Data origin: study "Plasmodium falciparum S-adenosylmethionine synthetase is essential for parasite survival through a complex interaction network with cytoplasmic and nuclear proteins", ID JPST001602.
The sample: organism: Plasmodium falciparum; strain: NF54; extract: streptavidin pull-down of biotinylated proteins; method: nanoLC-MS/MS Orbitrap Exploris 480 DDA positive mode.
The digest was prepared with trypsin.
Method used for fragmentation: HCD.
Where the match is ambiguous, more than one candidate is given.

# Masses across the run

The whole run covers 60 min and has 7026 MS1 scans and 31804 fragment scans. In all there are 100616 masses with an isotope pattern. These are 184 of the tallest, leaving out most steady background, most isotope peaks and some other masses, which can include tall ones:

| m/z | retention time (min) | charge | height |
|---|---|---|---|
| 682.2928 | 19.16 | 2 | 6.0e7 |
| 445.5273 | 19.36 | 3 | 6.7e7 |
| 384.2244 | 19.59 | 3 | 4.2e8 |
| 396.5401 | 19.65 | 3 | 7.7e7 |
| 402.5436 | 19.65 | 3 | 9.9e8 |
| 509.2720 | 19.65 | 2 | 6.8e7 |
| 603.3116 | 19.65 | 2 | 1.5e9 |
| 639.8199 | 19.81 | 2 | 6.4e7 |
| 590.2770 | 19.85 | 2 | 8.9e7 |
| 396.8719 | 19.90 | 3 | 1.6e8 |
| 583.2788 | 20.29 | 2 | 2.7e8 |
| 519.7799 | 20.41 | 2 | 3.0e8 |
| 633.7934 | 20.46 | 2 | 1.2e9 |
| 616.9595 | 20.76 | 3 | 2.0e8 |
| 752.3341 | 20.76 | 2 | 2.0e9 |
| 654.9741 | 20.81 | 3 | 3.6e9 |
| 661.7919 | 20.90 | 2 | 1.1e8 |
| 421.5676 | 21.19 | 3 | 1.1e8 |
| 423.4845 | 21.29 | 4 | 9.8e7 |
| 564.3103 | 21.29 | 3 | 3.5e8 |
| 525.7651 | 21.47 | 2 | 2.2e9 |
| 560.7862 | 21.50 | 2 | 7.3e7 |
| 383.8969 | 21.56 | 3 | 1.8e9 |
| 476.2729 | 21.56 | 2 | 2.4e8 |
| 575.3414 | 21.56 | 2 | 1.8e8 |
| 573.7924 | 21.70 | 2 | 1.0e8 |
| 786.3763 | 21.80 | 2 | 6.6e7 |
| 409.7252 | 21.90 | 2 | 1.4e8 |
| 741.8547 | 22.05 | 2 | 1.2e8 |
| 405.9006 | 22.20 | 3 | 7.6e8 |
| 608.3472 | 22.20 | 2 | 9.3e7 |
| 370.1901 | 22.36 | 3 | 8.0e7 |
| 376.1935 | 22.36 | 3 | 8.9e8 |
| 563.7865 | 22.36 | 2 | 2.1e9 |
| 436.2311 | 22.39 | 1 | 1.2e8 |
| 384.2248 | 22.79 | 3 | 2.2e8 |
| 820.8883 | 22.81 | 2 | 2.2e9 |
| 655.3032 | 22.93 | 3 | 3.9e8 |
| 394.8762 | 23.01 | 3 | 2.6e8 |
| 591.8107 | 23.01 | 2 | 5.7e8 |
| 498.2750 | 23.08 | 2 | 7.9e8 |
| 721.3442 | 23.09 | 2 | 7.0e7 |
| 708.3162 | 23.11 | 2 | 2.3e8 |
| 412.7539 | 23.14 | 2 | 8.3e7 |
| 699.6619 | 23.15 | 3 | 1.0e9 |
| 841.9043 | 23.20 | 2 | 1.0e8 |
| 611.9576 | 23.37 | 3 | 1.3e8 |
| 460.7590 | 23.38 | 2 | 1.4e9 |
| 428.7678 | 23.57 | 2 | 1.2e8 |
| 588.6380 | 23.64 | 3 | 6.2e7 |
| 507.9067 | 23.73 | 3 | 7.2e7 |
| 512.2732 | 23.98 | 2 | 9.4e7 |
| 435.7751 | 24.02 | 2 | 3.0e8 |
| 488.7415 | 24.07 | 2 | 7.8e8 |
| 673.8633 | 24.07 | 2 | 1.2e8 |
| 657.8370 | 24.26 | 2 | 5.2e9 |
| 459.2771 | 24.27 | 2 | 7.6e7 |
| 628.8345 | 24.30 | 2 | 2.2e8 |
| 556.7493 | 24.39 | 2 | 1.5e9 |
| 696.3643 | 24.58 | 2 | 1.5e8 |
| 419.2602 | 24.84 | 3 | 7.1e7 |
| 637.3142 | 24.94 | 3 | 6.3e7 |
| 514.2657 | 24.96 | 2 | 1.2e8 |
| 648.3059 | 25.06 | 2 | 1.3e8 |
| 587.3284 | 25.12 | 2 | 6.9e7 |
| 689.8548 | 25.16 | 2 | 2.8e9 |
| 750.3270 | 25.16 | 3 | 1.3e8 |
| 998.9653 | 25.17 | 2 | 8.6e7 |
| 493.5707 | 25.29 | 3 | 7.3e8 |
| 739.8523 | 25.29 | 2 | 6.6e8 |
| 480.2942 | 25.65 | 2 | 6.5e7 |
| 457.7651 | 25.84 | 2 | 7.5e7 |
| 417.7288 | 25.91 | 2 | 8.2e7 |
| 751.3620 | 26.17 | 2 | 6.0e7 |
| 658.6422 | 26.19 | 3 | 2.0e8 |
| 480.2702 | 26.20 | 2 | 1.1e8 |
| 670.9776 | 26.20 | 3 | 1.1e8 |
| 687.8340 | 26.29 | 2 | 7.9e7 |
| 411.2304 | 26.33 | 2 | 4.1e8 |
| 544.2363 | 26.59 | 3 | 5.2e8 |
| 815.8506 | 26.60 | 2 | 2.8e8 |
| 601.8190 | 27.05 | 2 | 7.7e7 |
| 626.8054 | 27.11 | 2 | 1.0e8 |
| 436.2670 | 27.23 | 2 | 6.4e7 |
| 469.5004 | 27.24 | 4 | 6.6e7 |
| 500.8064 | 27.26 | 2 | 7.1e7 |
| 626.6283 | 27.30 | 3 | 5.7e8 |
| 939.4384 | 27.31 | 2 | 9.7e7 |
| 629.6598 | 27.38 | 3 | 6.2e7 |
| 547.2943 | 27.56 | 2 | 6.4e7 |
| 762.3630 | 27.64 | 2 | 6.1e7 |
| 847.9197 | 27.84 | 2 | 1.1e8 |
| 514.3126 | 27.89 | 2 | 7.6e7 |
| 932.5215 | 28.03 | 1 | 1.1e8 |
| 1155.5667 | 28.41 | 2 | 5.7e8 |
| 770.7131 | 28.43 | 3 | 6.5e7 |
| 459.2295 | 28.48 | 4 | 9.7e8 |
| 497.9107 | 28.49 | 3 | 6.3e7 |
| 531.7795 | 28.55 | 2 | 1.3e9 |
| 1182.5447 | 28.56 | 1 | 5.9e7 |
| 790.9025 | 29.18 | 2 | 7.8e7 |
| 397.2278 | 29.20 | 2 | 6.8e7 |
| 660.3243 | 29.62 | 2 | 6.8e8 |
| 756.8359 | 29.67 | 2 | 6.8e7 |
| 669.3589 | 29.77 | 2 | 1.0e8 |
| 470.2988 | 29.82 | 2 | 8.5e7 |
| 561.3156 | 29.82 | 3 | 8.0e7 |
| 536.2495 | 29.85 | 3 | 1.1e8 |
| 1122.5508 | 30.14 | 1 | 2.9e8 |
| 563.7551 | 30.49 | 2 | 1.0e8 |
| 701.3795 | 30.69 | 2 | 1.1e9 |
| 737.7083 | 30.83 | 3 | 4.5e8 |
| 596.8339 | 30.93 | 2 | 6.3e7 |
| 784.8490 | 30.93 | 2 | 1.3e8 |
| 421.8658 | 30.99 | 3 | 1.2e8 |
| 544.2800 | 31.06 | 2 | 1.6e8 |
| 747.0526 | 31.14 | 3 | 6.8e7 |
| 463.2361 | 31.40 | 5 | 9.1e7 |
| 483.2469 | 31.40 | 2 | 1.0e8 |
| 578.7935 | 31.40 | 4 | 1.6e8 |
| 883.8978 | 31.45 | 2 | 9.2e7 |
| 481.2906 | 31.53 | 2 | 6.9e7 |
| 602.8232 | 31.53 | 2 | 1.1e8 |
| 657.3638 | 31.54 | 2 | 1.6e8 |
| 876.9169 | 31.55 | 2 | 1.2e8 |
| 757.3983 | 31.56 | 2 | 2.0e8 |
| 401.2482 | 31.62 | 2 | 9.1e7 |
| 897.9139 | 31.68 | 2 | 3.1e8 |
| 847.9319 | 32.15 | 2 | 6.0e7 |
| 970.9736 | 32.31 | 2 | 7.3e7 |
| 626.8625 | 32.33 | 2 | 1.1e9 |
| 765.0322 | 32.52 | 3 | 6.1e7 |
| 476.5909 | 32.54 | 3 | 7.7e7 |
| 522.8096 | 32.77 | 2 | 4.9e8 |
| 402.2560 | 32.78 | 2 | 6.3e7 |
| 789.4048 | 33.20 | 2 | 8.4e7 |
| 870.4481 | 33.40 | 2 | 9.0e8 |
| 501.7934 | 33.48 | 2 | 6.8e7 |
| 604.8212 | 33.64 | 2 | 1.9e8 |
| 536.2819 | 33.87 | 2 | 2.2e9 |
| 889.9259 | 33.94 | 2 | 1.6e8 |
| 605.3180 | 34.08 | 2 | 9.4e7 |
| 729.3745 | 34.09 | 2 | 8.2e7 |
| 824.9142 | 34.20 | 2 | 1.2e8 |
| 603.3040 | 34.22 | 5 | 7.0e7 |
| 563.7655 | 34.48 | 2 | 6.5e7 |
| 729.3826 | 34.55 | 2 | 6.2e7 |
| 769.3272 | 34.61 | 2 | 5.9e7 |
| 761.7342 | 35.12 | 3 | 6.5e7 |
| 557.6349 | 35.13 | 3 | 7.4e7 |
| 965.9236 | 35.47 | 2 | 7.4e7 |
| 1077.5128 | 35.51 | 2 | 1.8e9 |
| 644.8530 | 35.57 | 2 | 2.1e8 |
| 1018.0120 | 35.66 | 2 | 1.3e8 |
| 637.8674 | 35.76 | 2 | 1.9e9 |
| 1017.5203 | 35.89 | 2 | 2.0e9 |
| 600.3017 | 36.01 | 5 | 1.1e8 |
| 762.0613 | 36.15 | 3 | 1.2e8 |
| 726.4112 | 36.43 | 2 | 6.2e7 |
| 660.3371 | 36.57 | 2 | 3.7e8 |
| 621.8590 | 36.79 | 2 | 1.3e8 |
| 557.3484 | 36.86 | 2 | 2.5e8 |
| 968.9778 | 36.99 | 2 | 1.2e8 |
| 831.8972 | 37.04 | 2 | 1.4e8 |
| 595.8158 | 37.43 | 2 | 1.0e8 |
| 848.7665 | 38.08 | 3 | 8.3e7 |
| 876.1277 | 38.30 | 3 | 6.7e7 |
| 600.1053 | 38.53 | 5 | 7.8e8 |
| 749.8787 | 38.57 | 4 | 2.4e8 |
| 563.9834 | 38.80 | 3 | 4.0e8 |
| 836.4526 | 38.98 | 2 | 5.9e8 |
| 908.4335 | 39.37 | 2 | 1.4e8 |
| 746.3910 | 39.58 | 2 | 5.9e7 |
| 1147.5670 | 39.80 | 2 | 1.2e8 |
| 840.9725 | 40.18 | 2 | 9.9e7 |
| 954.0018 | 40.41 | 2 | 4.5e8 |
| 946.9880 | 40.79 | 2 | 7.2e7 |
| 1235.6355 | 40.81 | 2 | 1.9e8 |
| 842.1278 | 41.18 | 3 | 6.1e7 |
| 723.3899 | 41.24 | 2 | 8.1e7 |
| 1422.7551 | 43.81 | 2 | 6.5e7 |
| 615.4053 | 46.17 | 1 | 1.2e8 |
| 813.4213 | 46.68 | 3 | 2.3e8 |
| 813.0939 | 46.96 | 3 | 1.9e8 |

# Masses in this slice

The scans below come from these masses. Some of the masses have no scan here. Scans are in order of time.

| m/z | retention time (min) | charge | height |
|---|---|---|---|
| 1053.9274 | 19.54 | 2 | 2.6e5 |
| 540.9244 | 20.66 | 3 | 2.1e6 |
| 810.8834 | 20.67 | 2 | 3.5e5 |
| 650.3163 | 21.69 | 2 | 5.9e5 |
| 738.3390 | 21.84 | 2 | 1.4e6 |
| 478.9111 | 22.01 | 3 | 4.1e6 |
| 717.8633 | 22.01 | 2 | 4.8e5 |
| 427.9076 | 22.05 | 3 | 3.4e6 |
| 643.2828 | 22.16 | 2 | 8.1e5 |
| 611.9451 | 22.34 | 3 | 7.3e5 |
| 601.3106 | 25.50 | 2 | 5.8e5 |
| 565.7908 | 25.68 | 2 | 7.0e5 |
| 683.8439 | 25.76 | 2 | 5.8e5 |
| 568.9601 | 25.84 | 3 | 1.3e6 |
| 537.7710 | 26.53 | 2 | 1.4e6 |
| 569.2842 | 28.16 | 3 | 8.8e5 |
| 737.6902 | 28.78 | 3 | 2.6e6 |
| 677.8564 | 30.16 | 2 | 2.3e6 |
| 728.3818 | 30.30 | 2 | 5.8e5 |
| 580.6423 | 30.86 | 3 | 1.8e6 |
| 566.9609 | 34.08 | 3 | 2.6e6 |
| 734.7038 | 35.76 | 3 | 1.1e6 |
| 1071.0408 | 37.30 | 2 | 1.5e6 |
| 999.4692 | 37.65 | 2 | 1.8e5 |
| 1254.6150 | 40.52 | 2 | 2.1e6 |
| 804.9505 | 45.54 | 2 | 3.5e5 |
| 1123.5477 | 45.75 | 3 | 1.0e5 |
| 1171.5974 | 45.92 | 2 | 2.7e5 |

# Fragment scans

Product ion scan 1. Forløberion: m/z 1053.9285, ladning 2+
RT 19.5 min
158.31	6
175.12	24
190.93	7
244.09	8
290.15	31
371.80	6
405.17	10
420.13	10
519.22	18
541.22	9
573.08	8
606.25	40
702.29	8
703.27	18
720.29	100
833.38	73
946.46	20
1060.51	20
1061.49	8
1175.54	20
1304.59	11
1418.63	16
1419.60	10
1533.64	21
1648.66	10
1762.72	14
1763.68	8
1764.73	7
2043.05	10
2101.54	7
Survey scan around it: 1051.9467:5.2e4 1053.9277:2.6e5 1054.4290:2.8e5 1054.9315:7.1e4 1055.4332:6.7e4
Peptide call: GDATNDDNEDNIINSNDDR
Confidence: confident
Fragment annotation: 175.12: y1 | 244.09: b3 | 290.15: y2 | 405.17: y3 | 519.22: y4 | 606.25: y5 | 702.29: y6-H2O | 703.27: y6-NH3 | 720.29: y6 | 833.38: y7 | 946.46: y8 | 1060.51: y9 | 1175.54: y10 | 1304.59: y11 | 1418.63: y12 | 1533.64: y13 | 1648.66: y14 | 1762.72: y15

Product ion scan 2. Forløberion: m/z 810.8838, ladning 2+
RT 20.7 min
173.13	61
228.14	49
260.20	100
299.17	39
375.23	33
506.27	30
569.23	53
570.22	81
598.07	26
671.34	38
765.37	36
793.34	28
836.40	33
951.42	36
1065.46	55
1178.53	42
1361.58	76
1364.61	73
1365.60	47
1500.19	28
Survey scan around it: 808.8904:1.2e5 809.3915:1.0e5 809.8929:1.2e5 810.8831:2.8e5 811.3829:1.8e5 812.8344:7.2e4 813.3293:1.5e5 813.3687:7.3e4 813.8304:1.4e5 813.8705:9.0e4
Peptide call: KQDALDNTNDMDLK
Confidence: confident
Fragment annotation: 260.20: y2 | 375.23: y3 | 506.27: y4 | 671.34: b6 | 836.40: y7 | 1065.46: y9 | 1178.53: y10 | 1361.58: b12 | 1364.61: y12

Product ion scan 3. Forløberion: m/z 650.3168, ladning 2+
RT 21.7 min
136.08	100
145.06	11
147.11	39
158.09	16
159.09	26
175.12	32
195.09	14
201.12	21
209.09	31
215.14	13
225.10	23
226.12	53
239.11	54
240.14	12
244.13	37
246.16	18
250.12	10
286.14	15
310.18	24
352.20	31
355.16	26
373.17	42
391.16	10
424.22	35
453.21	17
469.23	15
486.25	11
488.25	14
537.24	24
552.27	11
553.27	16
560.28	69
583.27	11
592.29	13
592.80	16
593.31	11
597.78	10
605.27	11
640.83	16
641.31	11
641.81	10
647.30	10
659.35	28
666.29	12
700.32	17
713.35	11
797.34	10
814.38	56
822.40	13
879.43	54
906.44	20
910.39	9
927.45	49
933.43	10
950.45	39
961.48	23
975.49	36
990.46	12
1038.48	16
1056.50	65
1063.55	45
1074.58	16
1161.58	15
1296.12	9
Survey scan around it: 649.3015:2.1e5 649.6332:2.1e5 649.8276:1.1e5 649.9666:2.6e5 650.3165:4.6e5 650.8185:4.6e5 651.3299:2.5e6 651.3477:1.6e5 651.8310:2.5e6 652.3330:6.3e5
Peptide call: DKEINFENYK
Confidence: confident
Fragment annotation: 136.08: imm(Y) | 147.11: y1 | 226.12: b2-H2O | 244.13: b2 | 310.18: y2 | 355.16: b3-H2O | 373.17: b3 | 391.16: int NFE | 424.22: y3 | 469.23: b4-NH3 | 486.25: b4 | 553.27: y4 | 583.27: b5-NH3 | 592.80: y9++ | 641.31: parent-H2O++ | 641.81: parent-NH3++ | 700.32: y5 | 797.34: y6-NH3 | 814.38: y6 | 927.45: y7 | 990.46: b8 | 1038.48: y8-H2O | 1056.50: y8

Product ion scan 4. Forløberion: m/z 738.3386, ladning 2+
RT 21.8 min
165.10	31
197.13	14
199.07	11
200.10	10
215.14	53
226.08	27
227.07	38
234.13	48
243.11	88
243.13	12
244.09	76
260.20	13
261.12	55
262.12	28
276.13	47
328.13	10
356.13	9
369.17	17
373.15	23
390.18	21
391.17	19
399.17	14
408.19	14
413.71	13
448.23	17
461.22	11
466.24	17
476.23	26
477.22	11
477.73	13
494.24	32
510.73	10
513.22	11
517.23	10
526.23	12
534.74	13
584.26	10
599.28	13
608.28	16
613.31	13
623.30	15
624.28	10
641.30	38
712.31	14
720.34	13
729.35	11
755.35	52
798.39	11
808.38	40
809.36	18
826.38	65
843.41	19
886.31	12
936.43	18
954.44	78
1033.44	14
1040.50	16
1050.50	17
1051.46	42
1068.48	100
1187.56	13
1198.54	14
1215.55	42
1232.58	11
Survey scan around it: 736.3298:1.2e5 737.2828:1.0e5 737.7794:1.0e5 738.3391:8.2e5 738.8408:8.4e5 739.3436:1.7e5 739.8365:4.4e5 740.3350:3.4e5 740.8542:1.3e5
Peptide call: EINHFNAQNFQN
Confidence: confident
Fragment annotation: 200.10: int AQ | 215.14: a2 | 234.13: int FN-CO | 243.11: y2-H2O | 243.13: b2 | 244.09: y2-NH3 | 261.12: y2 | 262.12: int FN | 276.13: int FQ | 369.17: b6-H2O++ | 391.17: y3-NH3 | 408.19: y3 | 461.22: int FNAQ | 466.24: a4 | 476.23: b4-H2O | 477.73: b8++ | 494.24: b4 | 513.22: int NHFN | 526.23: b9-NH3++ | 534.74: b9++ | 599.28: b10-H2O++ | 608.28: b10++ | 613.31: a5 | 623.30: b5-H2O | 624.28: b5-NH3 | 641.30: b5 | 755.35: b6 | 798.39: a7 | 808.38: b7-H2O | 809.36: b7-NH3 | 826.38: b7 | 936.43: b8-H2O | 954.44: b8 | 1051.46: b9-NH3 | 1068.48: b9 | 1187.56: a10 | 1198.54: b10-NH3 | 1215.55: b10

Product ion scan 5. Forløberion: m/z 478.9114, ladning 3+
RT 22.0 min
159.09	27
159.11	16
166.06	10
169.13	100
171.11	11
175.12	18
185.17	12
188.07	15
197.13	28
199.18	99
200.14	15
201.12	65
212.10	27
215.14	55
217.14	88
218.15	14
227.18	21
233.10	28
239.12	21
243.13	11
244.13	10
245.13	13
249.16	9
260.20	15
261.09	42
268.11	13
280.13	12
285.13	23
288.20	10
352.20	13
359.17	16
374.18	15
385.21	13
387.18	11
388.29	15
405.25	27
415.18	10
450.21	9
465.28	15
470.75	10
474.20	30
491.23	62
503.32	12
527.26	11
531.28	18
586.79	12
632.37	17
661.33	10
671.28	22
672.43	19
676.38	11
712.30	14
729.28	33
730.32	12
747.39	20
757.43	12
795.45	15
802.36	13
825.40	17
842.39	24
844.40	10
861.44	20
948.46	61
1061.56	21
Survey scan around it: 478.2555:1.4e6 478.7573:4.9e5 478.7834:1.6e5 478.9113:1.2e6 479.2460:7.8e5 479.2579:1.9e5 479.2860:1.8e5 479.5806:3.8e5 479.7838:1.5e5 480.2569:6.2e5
Peptide call: IMELSNDEDKIK
Confidence: confident
Fragment annotation: 217.14: a2 | 245.13: b2 | 260.20: y2 | 374.18: b3 | 388.29: y3 | 503.32: y4 | 531.28: y9++ | 586.79: y10-H2O++ | 632.37: y5 | 661.33: y11++ | 747.39: y6 | 844.40: y7-NH3 | 861.44: y7 | 948.46: y8 | 1061.56: y9

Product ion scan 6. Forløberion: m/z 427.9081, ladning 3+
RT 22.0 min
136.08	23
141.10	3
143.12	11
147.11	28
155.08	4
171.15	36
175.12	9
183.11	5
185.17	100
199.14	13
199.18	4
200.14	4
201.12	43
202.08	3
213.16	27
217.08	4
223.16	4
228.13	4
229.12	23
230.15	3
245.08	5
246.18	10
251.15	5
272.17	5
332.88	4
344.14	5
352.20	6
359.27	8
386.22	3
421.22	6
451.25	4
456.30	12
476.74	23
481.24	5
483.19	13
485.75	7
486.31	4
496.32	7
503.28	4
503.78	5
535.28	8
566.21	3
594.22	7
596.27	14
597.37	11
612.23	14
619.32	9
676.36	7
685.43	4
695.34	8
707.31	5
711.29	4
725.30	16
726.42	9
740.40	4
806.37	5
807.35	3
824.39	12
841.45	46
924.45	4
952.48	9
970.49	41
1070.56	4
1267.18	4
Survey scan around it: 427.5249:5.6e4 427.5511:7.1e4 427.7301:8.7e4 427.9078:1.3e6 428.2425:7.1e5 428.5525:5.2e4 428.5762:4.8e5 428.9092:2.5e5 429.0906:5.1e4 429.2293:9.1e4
Peptide call: IVVEDETHIVK
Confidence: confident
Fragment annotation: 147.11: y1 | 171.15: int VV-CO | 185.17: a2 | 199.14: int VV | 201.12: int VE-CO | 213.16: b2 | 217.08: int ED-CO | 223.16: int HI-CO | 229.12: int VE | 245.08: int ED | 246.18: y2 | 251.15: int HI | 344.14: int VED | 352.20: int THI | 359.27: y3 | 421.22: y7++ | 476.74: y8-H2O++ | 481.24: int ETHI | 483.19: int DETH | 485.75: y8++ | 496.32: y4 | 535.28: y9++ | 597.37: y5 | 726.42: y6 | 841.45: y7 | 952.48: y8-H2O | 970.49: y8

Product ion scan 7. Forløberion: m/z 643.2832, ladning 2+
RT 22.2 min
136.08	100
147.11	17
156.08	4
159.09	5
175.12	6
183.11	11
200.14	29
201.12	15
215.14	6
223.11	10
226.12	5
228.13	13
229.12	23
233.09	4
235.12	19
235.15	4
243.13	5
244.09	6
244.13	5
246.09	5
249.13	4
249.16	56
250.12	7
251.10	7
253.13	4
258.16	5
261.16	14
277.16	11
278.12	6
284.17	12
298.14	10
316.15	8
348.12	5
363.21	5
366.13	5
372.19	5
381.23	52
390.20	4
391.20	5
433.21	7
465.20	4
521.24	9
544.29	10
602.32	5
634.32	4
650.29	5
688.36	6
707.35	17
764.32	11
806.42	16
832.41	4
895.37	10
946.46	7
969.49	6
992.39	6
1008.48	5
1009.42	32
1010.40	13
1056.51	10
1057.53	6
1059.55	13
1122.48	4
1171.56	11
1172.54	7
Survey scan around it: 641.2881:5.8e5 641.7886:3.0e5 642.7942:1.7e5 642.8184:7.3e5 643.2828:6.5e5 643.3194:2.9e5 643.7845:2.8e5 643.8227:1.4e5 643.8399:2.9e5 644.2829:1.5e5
Peptide call: YINMNEMENK
Confidence: confident
Fragment annotation: 136.08: imm(Y) | 147.11: y1 | 244.13: y2-NH3 | 249.16: a2 | 261.16: y2 | 277.16: b2 | 372.19: y3-H2O | 390.20: y3 | 391.20: b3 | 521.24: y4 | 650.29: y5 | 764.32: y6 | 895.37: y7 | 992.39: y8-NH3 | 1009.42: y8 | 1122.48: y9

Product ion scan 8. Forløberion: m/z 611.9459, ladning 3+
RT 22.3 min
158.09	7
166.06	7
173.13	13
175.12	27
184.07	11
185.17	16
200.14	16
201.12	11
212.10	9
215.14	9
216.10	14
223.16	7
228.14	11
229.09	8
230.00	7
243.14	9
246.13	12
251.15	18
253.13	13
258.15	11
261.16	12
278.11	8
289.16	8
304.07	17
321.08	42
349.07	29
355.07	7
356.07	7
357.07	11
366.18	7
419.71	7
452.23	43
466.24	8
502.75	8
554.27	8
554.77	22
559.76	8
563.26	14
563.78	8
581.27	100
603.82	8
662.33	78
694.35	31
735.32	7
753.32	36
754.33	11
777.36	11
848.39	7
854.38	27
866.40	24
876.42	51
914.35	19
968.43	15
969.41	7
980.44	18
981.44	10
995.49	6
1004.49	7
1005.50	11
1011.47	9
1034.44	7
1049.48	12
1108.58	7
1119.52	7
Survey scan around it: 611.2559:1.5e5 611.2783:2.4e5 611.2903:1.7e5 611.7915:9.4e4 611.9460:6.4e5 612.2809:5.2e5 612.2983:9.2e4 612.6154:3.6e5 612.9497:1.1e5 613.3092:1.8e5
Peptide call: TNIHDN[+0.9840]GINC[+57.0215]LEYNR
Confidence: fairly confident
Fragment annotation: 158.09: y1-NH3 | 175.12: y1 | 216.10: b2 | 289.16: y2 | 366.18: int IHD | 452.23: y3 | 466.24: b4 | 563.26: b5-H2O | 581.27: b5 | 694.35: y5 | 753.32: b7 | 848.39: b8-H2O | 854.38: y6 | 866.40: b8 | 968.43: y7 | 980.44: b9

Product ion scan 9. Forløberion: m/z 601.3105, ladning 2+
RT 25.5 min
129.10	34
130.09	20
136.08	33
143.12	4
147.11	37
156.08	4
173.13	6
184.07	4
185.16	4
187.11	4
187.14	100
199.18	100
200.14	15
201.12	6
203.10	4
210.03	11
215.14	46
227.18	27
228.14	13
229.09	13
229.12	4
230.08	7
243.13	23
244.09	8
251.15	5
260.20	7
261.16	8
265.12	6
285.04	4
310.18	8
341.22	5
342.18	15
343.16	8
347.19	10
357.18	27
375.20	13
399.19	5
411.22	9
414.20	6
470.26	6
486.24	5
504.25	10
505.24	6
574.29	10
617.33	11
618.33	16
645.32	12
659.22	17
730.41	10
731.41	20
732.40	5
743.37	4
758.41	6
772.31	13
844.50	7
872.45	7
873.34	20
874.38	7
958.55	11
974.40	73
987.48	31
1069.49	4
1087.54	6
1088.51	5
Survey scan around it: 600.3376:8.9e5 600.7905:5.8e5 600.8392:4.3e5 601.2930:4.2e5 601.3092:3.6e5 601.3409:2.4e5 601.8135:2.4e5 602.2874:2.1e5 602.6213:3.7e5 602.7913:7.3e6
Peptide call: TLDNLAYTYK
Confidence: confident
Fragment annotation: 129.10: y1-H2O | 130.09: y1-NH3 | 136.08: imm(Y) | 147.11: y1 | 187.14: a2 | 215.14: b2 | 310.18: y2 | 343.16: int LDN | 411.22: y3 | 414.20: int DNLA | 574.29: y4 | 645.32: y5 | 758.41: y6 | 872.45: y7 | 987.48: y8

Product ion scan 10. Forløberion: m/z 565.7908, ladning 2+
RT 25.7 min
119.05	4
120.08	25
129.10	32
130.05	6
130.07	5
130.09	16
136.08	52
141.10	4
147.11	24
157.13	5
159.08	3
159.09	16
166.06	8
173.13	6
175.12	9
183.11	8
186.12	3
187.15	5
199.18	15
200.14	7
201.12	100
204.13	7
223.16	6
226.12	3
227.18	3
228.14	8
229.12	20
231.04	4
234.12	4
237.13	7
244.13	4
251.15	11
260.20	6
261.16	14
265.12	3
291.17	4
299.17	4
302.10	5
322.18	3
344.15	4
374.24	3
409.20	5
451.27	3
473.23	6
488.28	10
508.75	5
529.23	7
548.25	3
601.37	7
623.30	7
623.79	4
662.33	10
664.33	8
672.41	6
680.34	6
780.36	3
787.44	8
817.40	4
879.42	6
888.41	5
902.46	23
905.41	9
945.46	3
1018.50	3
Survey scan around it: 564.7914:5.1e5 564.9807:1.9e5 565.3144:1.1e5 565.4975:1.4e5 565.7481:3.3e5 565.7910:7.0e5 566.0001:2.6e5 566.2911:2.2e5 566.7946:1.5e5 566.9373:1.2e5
Peptide call: DLDDAININK
Confidence: confident
Fragment annotation: 129.10: y1-H2O | 130.09: y1-NH3 | 147.11: y1 | 201.12: a2 | 229.12: b2 | 244.13: y2-NH3 | 261.16: y2 | 299.17: int AIN | 302.10: int DDA | 344.15: b3 | 374.24: y3 | 488.28: y4 | 601.37: y5 | 672.41: y6 | 787.44: y7 | 902.46: y8

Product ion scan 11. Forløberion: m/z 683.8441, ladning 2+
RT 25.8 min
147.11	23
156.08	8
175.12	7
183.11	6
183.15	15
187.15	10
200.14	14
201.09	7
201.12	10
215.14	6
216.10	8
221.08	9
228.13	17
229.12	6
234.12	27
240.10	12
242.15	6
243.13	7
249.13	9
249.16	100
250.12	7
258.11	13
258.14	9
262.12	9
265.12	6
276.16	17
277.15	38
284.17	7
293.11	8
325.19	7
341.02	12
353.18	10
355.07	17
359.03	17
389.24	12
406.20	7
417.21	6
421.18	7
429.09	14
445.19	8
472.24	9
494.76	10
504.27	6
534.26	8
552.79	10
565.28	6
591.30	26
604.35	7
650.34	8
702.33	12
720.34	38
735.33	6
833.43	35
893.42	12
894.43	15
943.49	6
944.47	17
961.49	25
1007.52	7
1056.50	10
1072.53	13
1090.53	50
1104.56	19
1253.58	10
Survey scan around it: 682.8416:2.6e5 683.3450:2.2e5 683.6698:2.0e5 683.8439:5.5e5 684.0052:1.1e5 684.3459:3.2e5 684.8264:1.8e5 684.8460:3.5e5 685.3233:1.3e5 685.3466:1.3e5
Peptide call: LYEQIESDIEK
Confidence: confident
Fragment annotation: 147.11: y1 | 201.12: int DI-CO | 215.14: int IE-CO | 229.12: int DI | 240.10: int EQ-H2O | 242.15: int QI | 243.13: int IE | 249.16: a2 | 258.11: int EQ | 258.14: y2-H2O | 265.12: int YE-CO | 276.16: y2 | 277.15: b2 | 293.11: int YE | 389.24: y3 | 406.20: b3 | 417.21: y7++ | 421.18: int YEQ | 445.19: int IESD | 472.24: y8-H2O++ | 504.27: y4 | 534.26: b4 | 591.30: y5 | 702.33: y6-H2O | 720.34: y6 | 833.43: y7 | 943.49: y8-H2O | 944.47: y8-NH3 | 961.49: y8 | 1072.53: y9-H2O | 1090.53: y9 | 1253.58: y10

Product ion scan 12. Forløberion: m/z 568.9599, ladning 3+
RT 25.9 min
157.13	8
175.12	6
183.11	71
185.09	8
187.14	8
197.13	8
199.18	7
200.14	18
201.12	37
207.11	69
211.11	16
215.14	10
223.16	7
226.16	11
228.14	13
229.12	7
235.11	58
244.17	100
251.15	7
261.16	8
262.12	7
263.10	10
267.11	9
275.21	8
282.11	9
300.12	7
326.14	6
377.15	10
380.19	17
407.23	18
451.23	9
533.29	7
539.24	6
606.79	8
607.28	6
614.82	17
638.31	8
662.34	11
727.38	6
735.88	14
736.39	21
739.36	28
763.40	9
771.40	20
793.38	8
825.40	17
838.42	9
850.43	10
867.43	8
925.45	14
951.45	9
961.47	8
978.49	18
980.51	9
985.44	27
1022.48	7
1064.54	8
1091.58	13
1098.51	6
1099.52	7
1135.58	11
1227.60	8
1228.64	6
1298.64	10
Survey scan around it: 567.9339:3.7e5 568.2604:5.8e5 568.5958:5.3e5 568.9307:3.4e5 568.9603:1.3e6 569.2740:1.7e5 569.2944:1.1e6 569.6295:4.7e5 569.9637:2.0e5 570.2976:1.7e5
Peptide call: YALEHIQNSELYPK
Confidence: confident
Fragment annotation: 207.11: a2 | 223.16: int HI-CO | 226.16: y2-H2O | 235.11: b2 | 244.17: y2 | 251.15: int HI | 267.11: int EH | 380.19: int LEH | 407.23: y3 | 451.23: int ALEH | 614.82: y10++ | 727.38: b6 | 735.88: y12++ | 736.39: y6 | 771.40: y13++ | 838.42: b7-NH3 | 850.43: y7 | 961.47: y8-NH3 | 978.49: y8 | 1091.58: y9 | 1228.64: y10 | 1298.64: b11

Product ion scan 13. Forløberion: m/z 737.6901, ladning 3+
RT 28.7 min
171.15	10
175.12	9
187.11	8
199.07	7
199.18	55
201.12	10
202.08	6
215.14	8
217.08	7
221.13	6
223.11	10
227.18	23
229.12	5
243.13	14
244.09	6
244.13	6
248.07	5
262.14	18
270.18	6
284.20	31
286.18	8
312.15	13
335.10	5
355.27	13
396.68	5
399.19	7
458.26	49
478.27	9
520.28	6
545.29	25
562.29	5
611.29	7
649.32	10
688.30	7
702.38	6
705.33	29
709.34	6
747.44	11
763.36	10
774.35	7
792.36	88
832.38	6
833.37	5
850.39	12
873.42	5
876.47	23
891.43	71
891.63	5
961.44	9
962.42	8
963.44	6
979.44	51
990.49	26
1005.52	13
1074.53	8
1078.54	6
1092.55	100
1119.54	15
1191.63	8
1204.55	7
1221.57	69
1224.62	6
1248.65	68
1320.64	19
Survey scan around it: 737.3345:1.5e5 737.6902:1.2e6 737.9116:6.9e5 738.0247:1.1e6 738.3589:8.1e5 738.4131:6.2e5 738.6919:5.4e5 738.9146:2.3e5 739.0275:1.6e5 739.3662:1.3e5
Peptide call: KYDLENSELEVVSC[+57.0215]SPVDK
Confidence: confident
Fragment annotation: 187.11: int VS | 199.07: int SE-H2O | 201.12: int DL-CO | 202.08: int NS | 215.14: int LE-CO | 217.08: int SE | 229.12: int DL | 243.13: int LE | 244.09: int EN | 244.13: y2-H2O | 248.07: int SC[+57.0215] | 262.14: y2 | 286.18: int VVS | 312.15: int PVD | 335.10: int SC[+57.0215]S | 396.68: y7++ | 399.19: int SPVD | 458.26: y4 | 520.28: b4 | 545.29: y5 | 611.29: b10++ | 649.32: b5 | 688.30: y6-NH3 | 705.33: y6 | 763.36: b6 | 774.35: y7-H2O | 792.36: y7 | 832.38: b7-H2O | 833.37: b7-NH3 | 850.39: b7 | 873.42: y8-H2O | 891.43: y8 | 961.44: b8-H2O | 962.42: b8-NH3 | 979.44: b8 | 990.49: y9 | 1119.54: y10 | 1204.55: b10-NH3 | 1221.57: b10 | 1320.64: b11

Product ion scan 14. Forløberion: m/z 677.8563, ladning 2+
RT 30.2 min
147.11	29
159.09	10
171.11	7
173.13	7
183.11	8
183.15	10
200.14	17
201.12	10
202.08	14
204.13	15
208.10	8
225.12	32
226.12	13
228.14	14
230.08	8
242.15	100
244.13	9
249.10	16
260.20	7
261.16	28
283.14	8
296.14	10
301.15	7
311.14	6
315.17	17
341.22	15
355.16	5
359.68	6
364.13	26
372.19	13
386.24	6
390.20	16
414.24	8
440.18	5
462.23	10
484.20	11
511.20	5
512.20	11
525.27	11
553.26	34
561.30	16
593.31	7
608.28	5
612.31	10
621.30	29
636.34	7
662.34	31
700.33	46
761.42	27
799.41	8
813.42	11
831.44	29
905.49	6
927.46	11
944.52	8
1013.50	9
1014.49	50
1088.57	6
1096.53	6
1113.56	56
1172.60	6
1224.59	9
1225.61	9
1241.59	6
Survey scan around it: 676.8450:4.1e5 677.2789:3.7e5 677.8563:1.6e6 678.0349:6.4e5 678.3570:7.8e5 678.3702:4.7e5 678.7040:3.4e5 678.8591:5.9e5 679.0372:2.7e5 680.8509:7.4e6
Peptide call: IQVSNIFYENK
Confidence: confident
Fragment annotation: 147.11: y1 | 200.14: int QV-CO | 202.08: int SN | 225.12: b2-NH3 | 228.14: int QV | 242.15: b2 | 244.13: y2-NH3 | 261.16: y2 | 283.14: int FY-CO | 301.15: int VSN | 311.14: int FY | 315.17: int QVS | 341.22: b3 | 372.19: y3-H2O | 390.20: y3 | 414.24: int VSNI | 440.18: int FYE | 462.23: int SNIF | 525.27: b5-NH3 | 553.26: y4 | 612.31: y10-H2O++ | 700.33: y5 | 813.42: y6 | 927.46: y7 | 1014.49: y8 | 1096.53: y9-NH3 | 1113.56: y9 | 1224.59: y10-NH3
Likely interfering peptide: SAHPDIPIIGGNVVTSQQAK (3+, m/z 678.04): 296.14: b3 | 561.30: y5 | 621.30: b6 | 662.34: y6 | 761.42: y7 | 831.44: b8 | 944.52: b9 | 1088.57: y11 | 1172.60: b12

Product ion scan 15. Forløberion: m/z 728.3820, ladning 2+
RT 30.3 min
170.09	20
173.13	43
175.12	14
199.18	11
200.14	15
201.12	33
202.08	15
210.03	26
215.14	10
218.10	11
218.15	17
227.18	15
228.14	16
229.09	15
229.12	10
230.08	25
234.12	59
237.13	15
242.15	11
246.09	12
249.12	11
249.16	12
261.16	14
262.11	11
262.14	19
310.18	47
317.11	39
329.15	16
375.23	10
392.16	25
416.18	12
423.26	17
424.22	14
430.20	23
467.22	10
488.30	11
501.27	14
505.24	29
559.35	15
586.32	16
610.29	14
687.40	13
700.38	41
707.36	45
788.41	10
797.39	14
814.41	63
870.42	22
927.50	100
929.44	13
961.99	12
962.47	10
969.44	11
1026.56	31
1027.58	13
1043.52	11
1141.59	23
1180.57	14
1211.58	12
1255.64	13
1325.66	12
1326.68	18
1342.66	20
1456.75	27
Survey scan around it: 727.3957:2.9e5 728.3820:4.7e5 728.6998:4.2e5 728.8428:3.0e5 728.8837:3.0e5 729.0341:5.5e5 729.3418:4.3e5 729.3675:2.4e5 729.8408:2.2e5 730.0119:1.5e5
Peptide call: LSNDVLNNYIYK
Confidence: confident
Fragment annotation: 173.13: a2 | 201.12: b2 | 310.18: y2 | 317.11: int SND | 329.15: int NDV | 392.16: int NNY | 416.18: int SNDV | 423.26: y3 | 430.20: b4 | 586.32: y4 | 797.39: y6-NH3 | 814.41: y6 | 870.42: b8 | 927.50: y7 | 1026.56: y8 | 1141.59: y9 | 1255.64: y10 | 1325.66: y11-NH3 | 1342.66: y11
Likely interfering peptide: NFTEVHPDYGSHIQALLDK (3+, m/z 728.70): 375.23: y3 | 559.35: y5 | 687.40: y6 | 1456.75: y13

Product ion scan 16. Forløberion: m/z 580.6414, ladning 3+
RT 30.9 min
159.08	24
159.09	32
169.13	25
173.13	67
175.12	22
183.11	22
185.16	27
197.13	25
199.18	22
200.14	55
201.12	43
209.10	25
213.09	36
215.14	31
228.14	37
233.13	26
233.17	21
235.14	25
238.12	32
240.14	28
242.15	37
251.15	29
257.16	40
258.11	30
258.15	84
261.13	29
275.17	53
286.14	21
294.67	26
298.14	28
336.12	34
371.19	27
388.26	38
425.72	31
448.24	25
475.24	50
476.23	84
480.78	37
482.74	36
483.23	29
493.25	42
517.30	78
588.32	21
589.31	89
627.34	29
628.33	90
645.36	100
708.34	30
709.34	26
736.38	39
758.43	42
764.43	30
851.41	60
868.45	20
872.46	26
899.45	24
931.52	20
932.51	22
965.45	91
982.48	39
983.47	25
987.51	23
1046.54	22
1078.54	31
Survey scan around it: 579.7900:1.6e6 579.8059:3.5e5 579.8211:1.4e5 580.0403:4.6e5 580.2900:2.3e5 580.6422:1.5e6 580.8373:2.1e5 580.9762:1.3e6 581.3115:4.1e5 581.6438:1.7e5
Peptide call: QNIHLFDNLQEIQK
Confidence: confident
Fragment annotation: 200.14: int NI-CO | 228.14: int NI | 238.12: b4-H2O++ | 242.15: int LQ | 251.15: int IH | 257.16: y2-H2O | 258.11: int QE | 258.15: y2-NH3 | 275.17: y2 | 294.67: b5-H2O++ | 371.19: int LQE | 388.26: y3 | 425.72: b7-H2O++ | 475.24: b4-H2O | 476.23: b4-NH3 | 482.74: b8-H2O++ | 483.23: b8-NH3++ | 493.25: b4 | 517.30: y4 | 588.32: b5-H2O | 589.31: b5-NH3 | 627.34: y5-H2O | 628.33: y5-NH3 | 645.36: y5 | 736.38: b6-NH3 | 758.43: y6 | 851.41: b7-NH3 | 868.45: b7 | 965.45: b8-NH3 | 982.48: b8 | 987.51: y8 | 1078.54: b9-NH3

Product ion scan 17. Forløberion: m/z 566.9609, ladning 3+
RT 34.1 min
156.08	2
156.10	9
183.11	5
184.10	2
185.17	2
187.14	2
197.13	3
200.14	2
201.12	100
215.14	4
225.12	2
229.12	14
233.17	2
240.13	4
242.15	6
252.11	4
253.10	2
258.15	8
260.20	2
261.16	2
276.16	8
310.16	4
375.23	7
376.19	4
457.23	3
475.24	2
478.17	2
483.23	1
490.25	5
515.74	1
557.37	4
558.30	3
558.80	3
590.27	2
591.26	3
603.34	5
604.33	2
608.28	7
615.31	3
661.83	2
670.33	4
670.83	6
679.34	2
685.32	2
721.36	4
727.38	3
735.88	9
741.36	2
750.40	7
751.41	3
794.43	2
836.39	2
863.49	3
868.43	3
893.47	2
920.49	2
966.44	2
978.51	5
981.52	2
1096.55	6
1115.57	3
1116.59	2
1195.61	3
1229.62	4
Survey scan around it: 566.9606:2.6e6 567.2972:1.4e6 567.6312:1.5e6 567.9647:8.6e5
Peptide call: DILQNHDIFLDVEK
Confidence: confident
Fragment annotation: 201.12: a2 | 229.12: b2 | 233.17: int IF-CO | 242.15: int LQ | 252.11: int NH | 253.10: int HD | 258.15: y2-H2O | 261.16: int IF | 276.16: y2 | 375.23: y3 | 376.19: int DIF | 475.24: b8++ | 490.25: y4 | 558.30: y9++ | 558.80: y9++ isotope | 603.34: y5 | 615.31: y10++ | 670.33: y11-H2O++ | 670.83: y11-NH3++ | 679.34: y11++ | 721.36: b6 | 727.38: y12-NH3++ | 735.88: y12++ | 750.40: y6 | 836.39: b7 | 863.49: y7 | 978.51: y8 | 1096.55: b9 | 1115.57: y9 | 1229.62: y10

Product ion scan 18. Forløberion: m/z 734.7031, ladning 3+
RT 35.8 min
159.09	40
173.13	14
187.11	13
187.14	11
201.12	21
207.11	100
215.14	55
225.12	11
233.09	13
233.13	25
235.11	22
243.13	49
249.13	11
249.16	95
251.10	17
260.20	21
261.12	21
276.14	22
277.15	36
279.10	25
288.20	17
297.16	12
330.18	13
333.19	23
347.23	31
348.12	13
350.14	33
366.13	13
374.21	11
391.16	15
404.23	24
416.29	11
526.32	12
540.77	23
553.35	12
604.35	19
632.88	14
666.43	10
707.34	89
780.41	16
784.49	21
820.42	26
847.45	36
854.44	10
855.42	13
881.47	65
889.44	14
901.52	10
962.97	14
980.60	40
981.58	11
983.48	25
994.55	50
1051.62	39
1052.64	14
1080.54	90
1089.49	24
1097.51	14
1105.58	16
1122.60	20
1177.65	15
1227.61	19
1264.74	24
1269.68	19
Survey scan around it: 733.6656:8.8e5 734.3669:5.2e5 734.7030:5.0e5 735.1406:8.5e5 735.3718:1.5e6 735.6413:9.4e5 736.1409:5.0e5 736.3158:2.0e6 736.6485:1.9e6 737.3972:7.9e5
Peptide call: YLFNEYGHTEYPNLISLK at M+1
Confidence: leaning
Fragment annotation: 249.16: a2 | 260.20: y2 | 277.15: b2 | 347.23: y3 | 784.49: y7 | 889.44: y15++ | 962.97: y16++ | 1177.65: y10

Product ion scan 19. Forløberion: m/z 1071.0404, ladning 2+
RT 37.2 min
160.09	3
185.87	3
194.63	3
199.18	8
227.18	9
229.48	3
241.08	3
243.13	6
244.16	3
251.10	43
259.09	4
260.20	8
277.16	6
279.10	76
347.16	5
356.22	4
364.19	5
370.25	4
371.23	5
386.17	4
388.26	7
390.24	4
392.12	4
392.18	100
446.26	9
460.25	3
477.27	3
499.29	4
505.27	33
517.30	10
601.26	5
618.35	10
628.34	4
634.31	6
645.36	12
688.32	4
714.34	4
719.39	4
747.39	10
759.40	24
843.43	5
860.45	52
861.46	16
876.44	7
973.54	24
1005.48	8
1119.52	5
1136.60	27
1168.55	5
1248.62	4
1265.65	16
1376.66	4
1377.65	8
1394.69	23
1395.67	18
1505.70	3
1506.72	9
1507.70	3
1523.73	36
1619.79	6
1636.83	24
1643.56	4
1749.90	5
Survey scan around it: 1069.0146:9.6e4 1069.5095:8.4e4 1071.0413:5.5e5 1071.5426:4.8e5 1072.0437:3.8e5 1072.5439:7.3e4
Peptide call: DYLLLEEEYITNQEQIK
Confidence: confident
Fragment annotation: 199.18: int LL-CO | 227.18: int LL | 241.08: int EE-H2O | 243.13: int LE | 251.10: a2 | 259.09: int EE | 260.20: y2 | 277.16: int YL | 279.10: b2 | 356.22: int LLE | 364.19: a3 | 370.25: y3-H2O | 371.23: y3-NH3 | 386.17: int QEQ | 388.26: y3 | 390.24: int YLL | 392.18: b3 | 477.27: a4 | 499.29: y4-H2O | 505.27: b4 | 517.30: y4 | 618.35: b5 | 628.34: y5-NH3 | 645.36: y5 | 747.39: b6 | 759.40: y6 | 843.43: y7-NH3 | 860.45: y7 | 876.44: b7 | 973.54: y8 | 1005.48: b8 | 1136.60: y9 | 1168.55: b9 | 1248.62: y10-NH3 | 1265.65: y10 | 1377.65: y11-NH3 | 1394.69: y11 | 1506.72: y12-NH3 | 1523.73: y12 | 1619.79: y13-NH3 | 1636.83: y13 | 1749.90: y14

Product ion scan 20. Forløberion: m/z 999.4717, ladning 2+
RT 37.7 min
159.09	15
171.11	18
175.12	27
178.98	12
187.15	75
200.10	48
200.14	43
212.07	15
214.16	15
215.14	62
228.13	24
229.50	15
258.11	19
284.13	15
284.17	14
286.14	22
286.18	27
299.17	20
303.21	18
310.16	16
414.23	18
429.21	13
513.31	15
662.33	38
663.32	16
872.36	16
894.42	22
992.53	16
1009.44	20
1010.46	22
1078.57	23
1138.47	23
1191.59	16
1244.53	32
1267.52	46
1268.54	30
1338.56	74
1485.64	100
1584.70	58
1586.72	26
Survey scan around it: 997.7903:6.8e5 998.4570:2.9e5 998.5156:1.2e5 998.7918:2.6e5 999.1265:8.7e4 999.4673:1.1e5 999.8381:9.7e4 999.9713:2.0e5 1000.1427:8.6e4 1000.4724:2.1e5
Peptide call: TIAQVFAEEDEWEQFR
Confidence: confident
Fragment annotation: 159.09: imm(W) | 175.12: y1 | 187.15: a2 | 200.10: int AQ | 200.14: int QV-CO | 215.14: b2 | 228.13: int QV | 258.11: int EQ | 286.18: b3 | 299.17: int AQV | 414.23: b4 | 513.31: b5 | 894.42: y6 | 1009.44: y7 | 1138.47: y8 | 1267.52: y9 | 1338.56: y10 | 1485.64: y11 | 1584.70: y12

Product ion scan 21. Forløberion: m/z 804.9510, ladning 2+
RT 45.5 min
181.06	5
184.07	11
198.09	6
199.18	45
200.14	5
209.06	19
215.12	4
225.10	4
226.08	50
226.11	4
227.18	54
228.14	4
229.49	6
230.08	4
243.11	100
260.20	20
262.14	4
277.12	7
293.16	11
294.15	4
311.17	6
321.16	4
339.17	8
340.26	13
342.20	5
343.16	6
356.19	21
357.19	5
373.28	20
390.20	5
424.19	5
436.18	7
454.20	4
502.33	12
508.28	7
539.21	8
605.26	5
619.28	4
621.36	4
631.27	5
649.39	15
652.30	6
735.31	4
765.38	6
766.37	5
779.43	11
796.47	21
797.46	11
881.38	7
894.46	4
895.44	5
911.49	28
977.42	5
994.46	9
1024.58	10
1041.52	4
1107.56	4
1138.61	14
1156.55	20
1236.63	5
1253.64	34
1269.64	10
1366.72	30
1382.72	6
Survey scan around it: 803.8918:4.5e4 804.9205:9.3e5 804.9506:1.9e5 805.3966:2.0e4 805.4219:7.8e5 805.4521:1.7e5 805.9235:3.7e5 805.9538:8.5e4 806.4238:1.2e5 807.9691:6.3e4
Peptide call: LLLIDFDGTLFVDK
Confidence: confident
Fragment annotation: 199.18: a2 | 227.18: b2 | 262.14: y2 | 340.26: b3 | 342.20: int LID | 508.28: y4 | 621.36: y5 | 779.43: y7 | 894.46: y8 | 1041.52: y9 | 1156.55: y10 | 1269.64: y11 | 1382.72: y12
Likely interfering peptide: NQLDNLDFFELLK (2+, m/z 804.92): 243.11: b2 | 260.20: y2 | 356.19: b3 | 373.28: y3 | 502.33: y4 | 649.39: y5 | 911.49: y7 | 1138.61: y9 | 1253.64: y10 | 1366.72: y11

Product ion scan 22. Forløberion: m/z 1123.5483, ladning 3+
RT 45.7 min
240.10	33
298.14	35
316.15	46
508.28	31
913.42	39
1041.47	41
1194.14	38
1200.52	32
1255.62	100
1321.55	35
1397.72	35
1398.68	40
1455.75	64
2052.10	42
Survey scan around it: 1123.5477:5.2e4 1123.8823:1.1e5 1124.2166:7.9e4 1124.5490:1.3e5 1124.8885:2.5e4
Peptide call: LDSIQNSQFHNLMQQETVTLQEFEDFVK
Confidence: tentative
Fragment annotation: 298.14: b3-H2O | 316.15: b3 | 508.28: y4 | 913.42: y7 | 1041.47: y8 | 1255.62: y10 | 1455.75: y12

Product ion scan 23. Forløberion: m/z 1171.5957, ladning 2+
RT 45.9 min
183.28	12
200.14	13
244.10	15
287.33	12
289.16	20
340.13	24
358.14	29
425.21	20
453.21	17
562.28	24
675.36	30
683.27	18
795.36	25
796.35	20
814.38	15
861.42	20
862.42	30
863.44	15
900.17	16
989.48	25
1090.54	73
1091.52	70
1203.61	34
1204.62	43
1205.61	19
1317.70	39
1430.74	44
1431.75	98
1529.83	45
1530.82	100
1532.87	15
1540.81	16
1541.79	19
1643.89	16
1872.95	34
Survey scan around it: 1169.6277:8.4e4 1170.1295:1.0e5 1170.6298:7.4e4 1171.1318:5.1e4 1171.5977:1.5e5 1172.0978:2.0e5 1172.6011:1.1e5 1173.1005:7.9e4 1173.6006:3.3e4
Peptide call: ENNIDNIVNLLTQGELC[+57.0215]INR
Confidence: confident
Fragment annotation: 244.10: b2 | 289.16: y2 | 340.13: b3-H2O | 358.14: b3 | 453.21: b4-H2O | 562.28: y4 | 675.36: y5 | 683.27: b6-NH3 | 795.36: b7-H2O | 796.35: b7-NH3 | 861.42: y7 | 989.48: y8 | 1090.54: y9 | 1203.61: y10 | 1204.62: y10 isotope | 1430.74: y12 | 1529.83: y13

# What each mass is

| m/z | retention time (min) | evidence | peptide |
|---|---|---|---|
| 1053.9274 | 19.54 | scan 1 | GDATNDDNEDNIINSNDDR |
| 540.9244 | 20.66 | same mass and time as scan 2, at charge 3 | KQDALDNTNDMDLK |
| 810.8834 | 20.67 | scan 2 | KQDALDNTNDMDLK |
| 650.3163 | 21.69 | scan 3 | DKEINFENYK |
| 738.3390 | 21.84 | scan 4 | EINHFNAQNFQN |
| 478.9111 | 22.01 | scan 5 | IMELSNDEDKIK |
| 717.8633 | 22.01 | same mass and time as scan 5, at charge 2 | IMELSNDEDKIK |
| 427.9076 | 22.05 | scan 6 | IVVEDETHIVK |
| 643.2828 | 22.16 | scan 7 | YINMNEMENK |
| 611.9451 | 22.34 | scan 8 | TNIHDN[+0.9840]GINC[+57.0215]LEYNR |
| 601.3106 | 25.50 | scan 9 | TLDNLAYTYK |
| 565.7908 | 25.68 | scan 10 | DLDDAININK |
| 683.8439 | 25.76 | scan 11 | LYEQIESDIEK |
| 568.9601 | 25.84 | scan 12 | YALEHIQNSELYPK |
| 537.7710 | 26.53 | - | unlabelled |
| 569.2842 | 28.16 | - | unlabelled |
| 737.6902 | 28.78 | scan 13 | KYDLENSELEVVSC[+57.0215]SPVDK |
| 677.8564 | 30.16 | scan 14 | IQVSNIFYENK |
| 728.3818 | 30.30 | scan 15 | LSNDVLNNYIYK |
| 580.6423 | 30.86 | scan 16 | QNIHLFDNLQEIQK |
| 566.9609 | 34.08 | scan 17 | DILQNHDIFLDVEK |
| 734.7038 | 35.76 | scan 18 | YLFNEYGHTEYPNLISLK at M+1 (uncertain) |
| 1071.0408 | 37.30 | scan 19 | DYLLLEEEYITNQEQIK |
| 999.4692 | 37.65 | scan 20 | TIAQVFAEEDEWEQFR |
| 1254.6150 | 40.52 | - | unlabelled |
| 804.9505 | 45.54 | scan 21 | LLLIDFDGTLFVDK |
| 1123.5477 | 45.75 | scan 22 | LDSIQNSQFHNLMQQETVTLQEFEDFVK (uncertain) |
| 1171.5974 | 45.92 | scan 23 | ENNIDNIVNLLTQGELC[+57.0215]INR |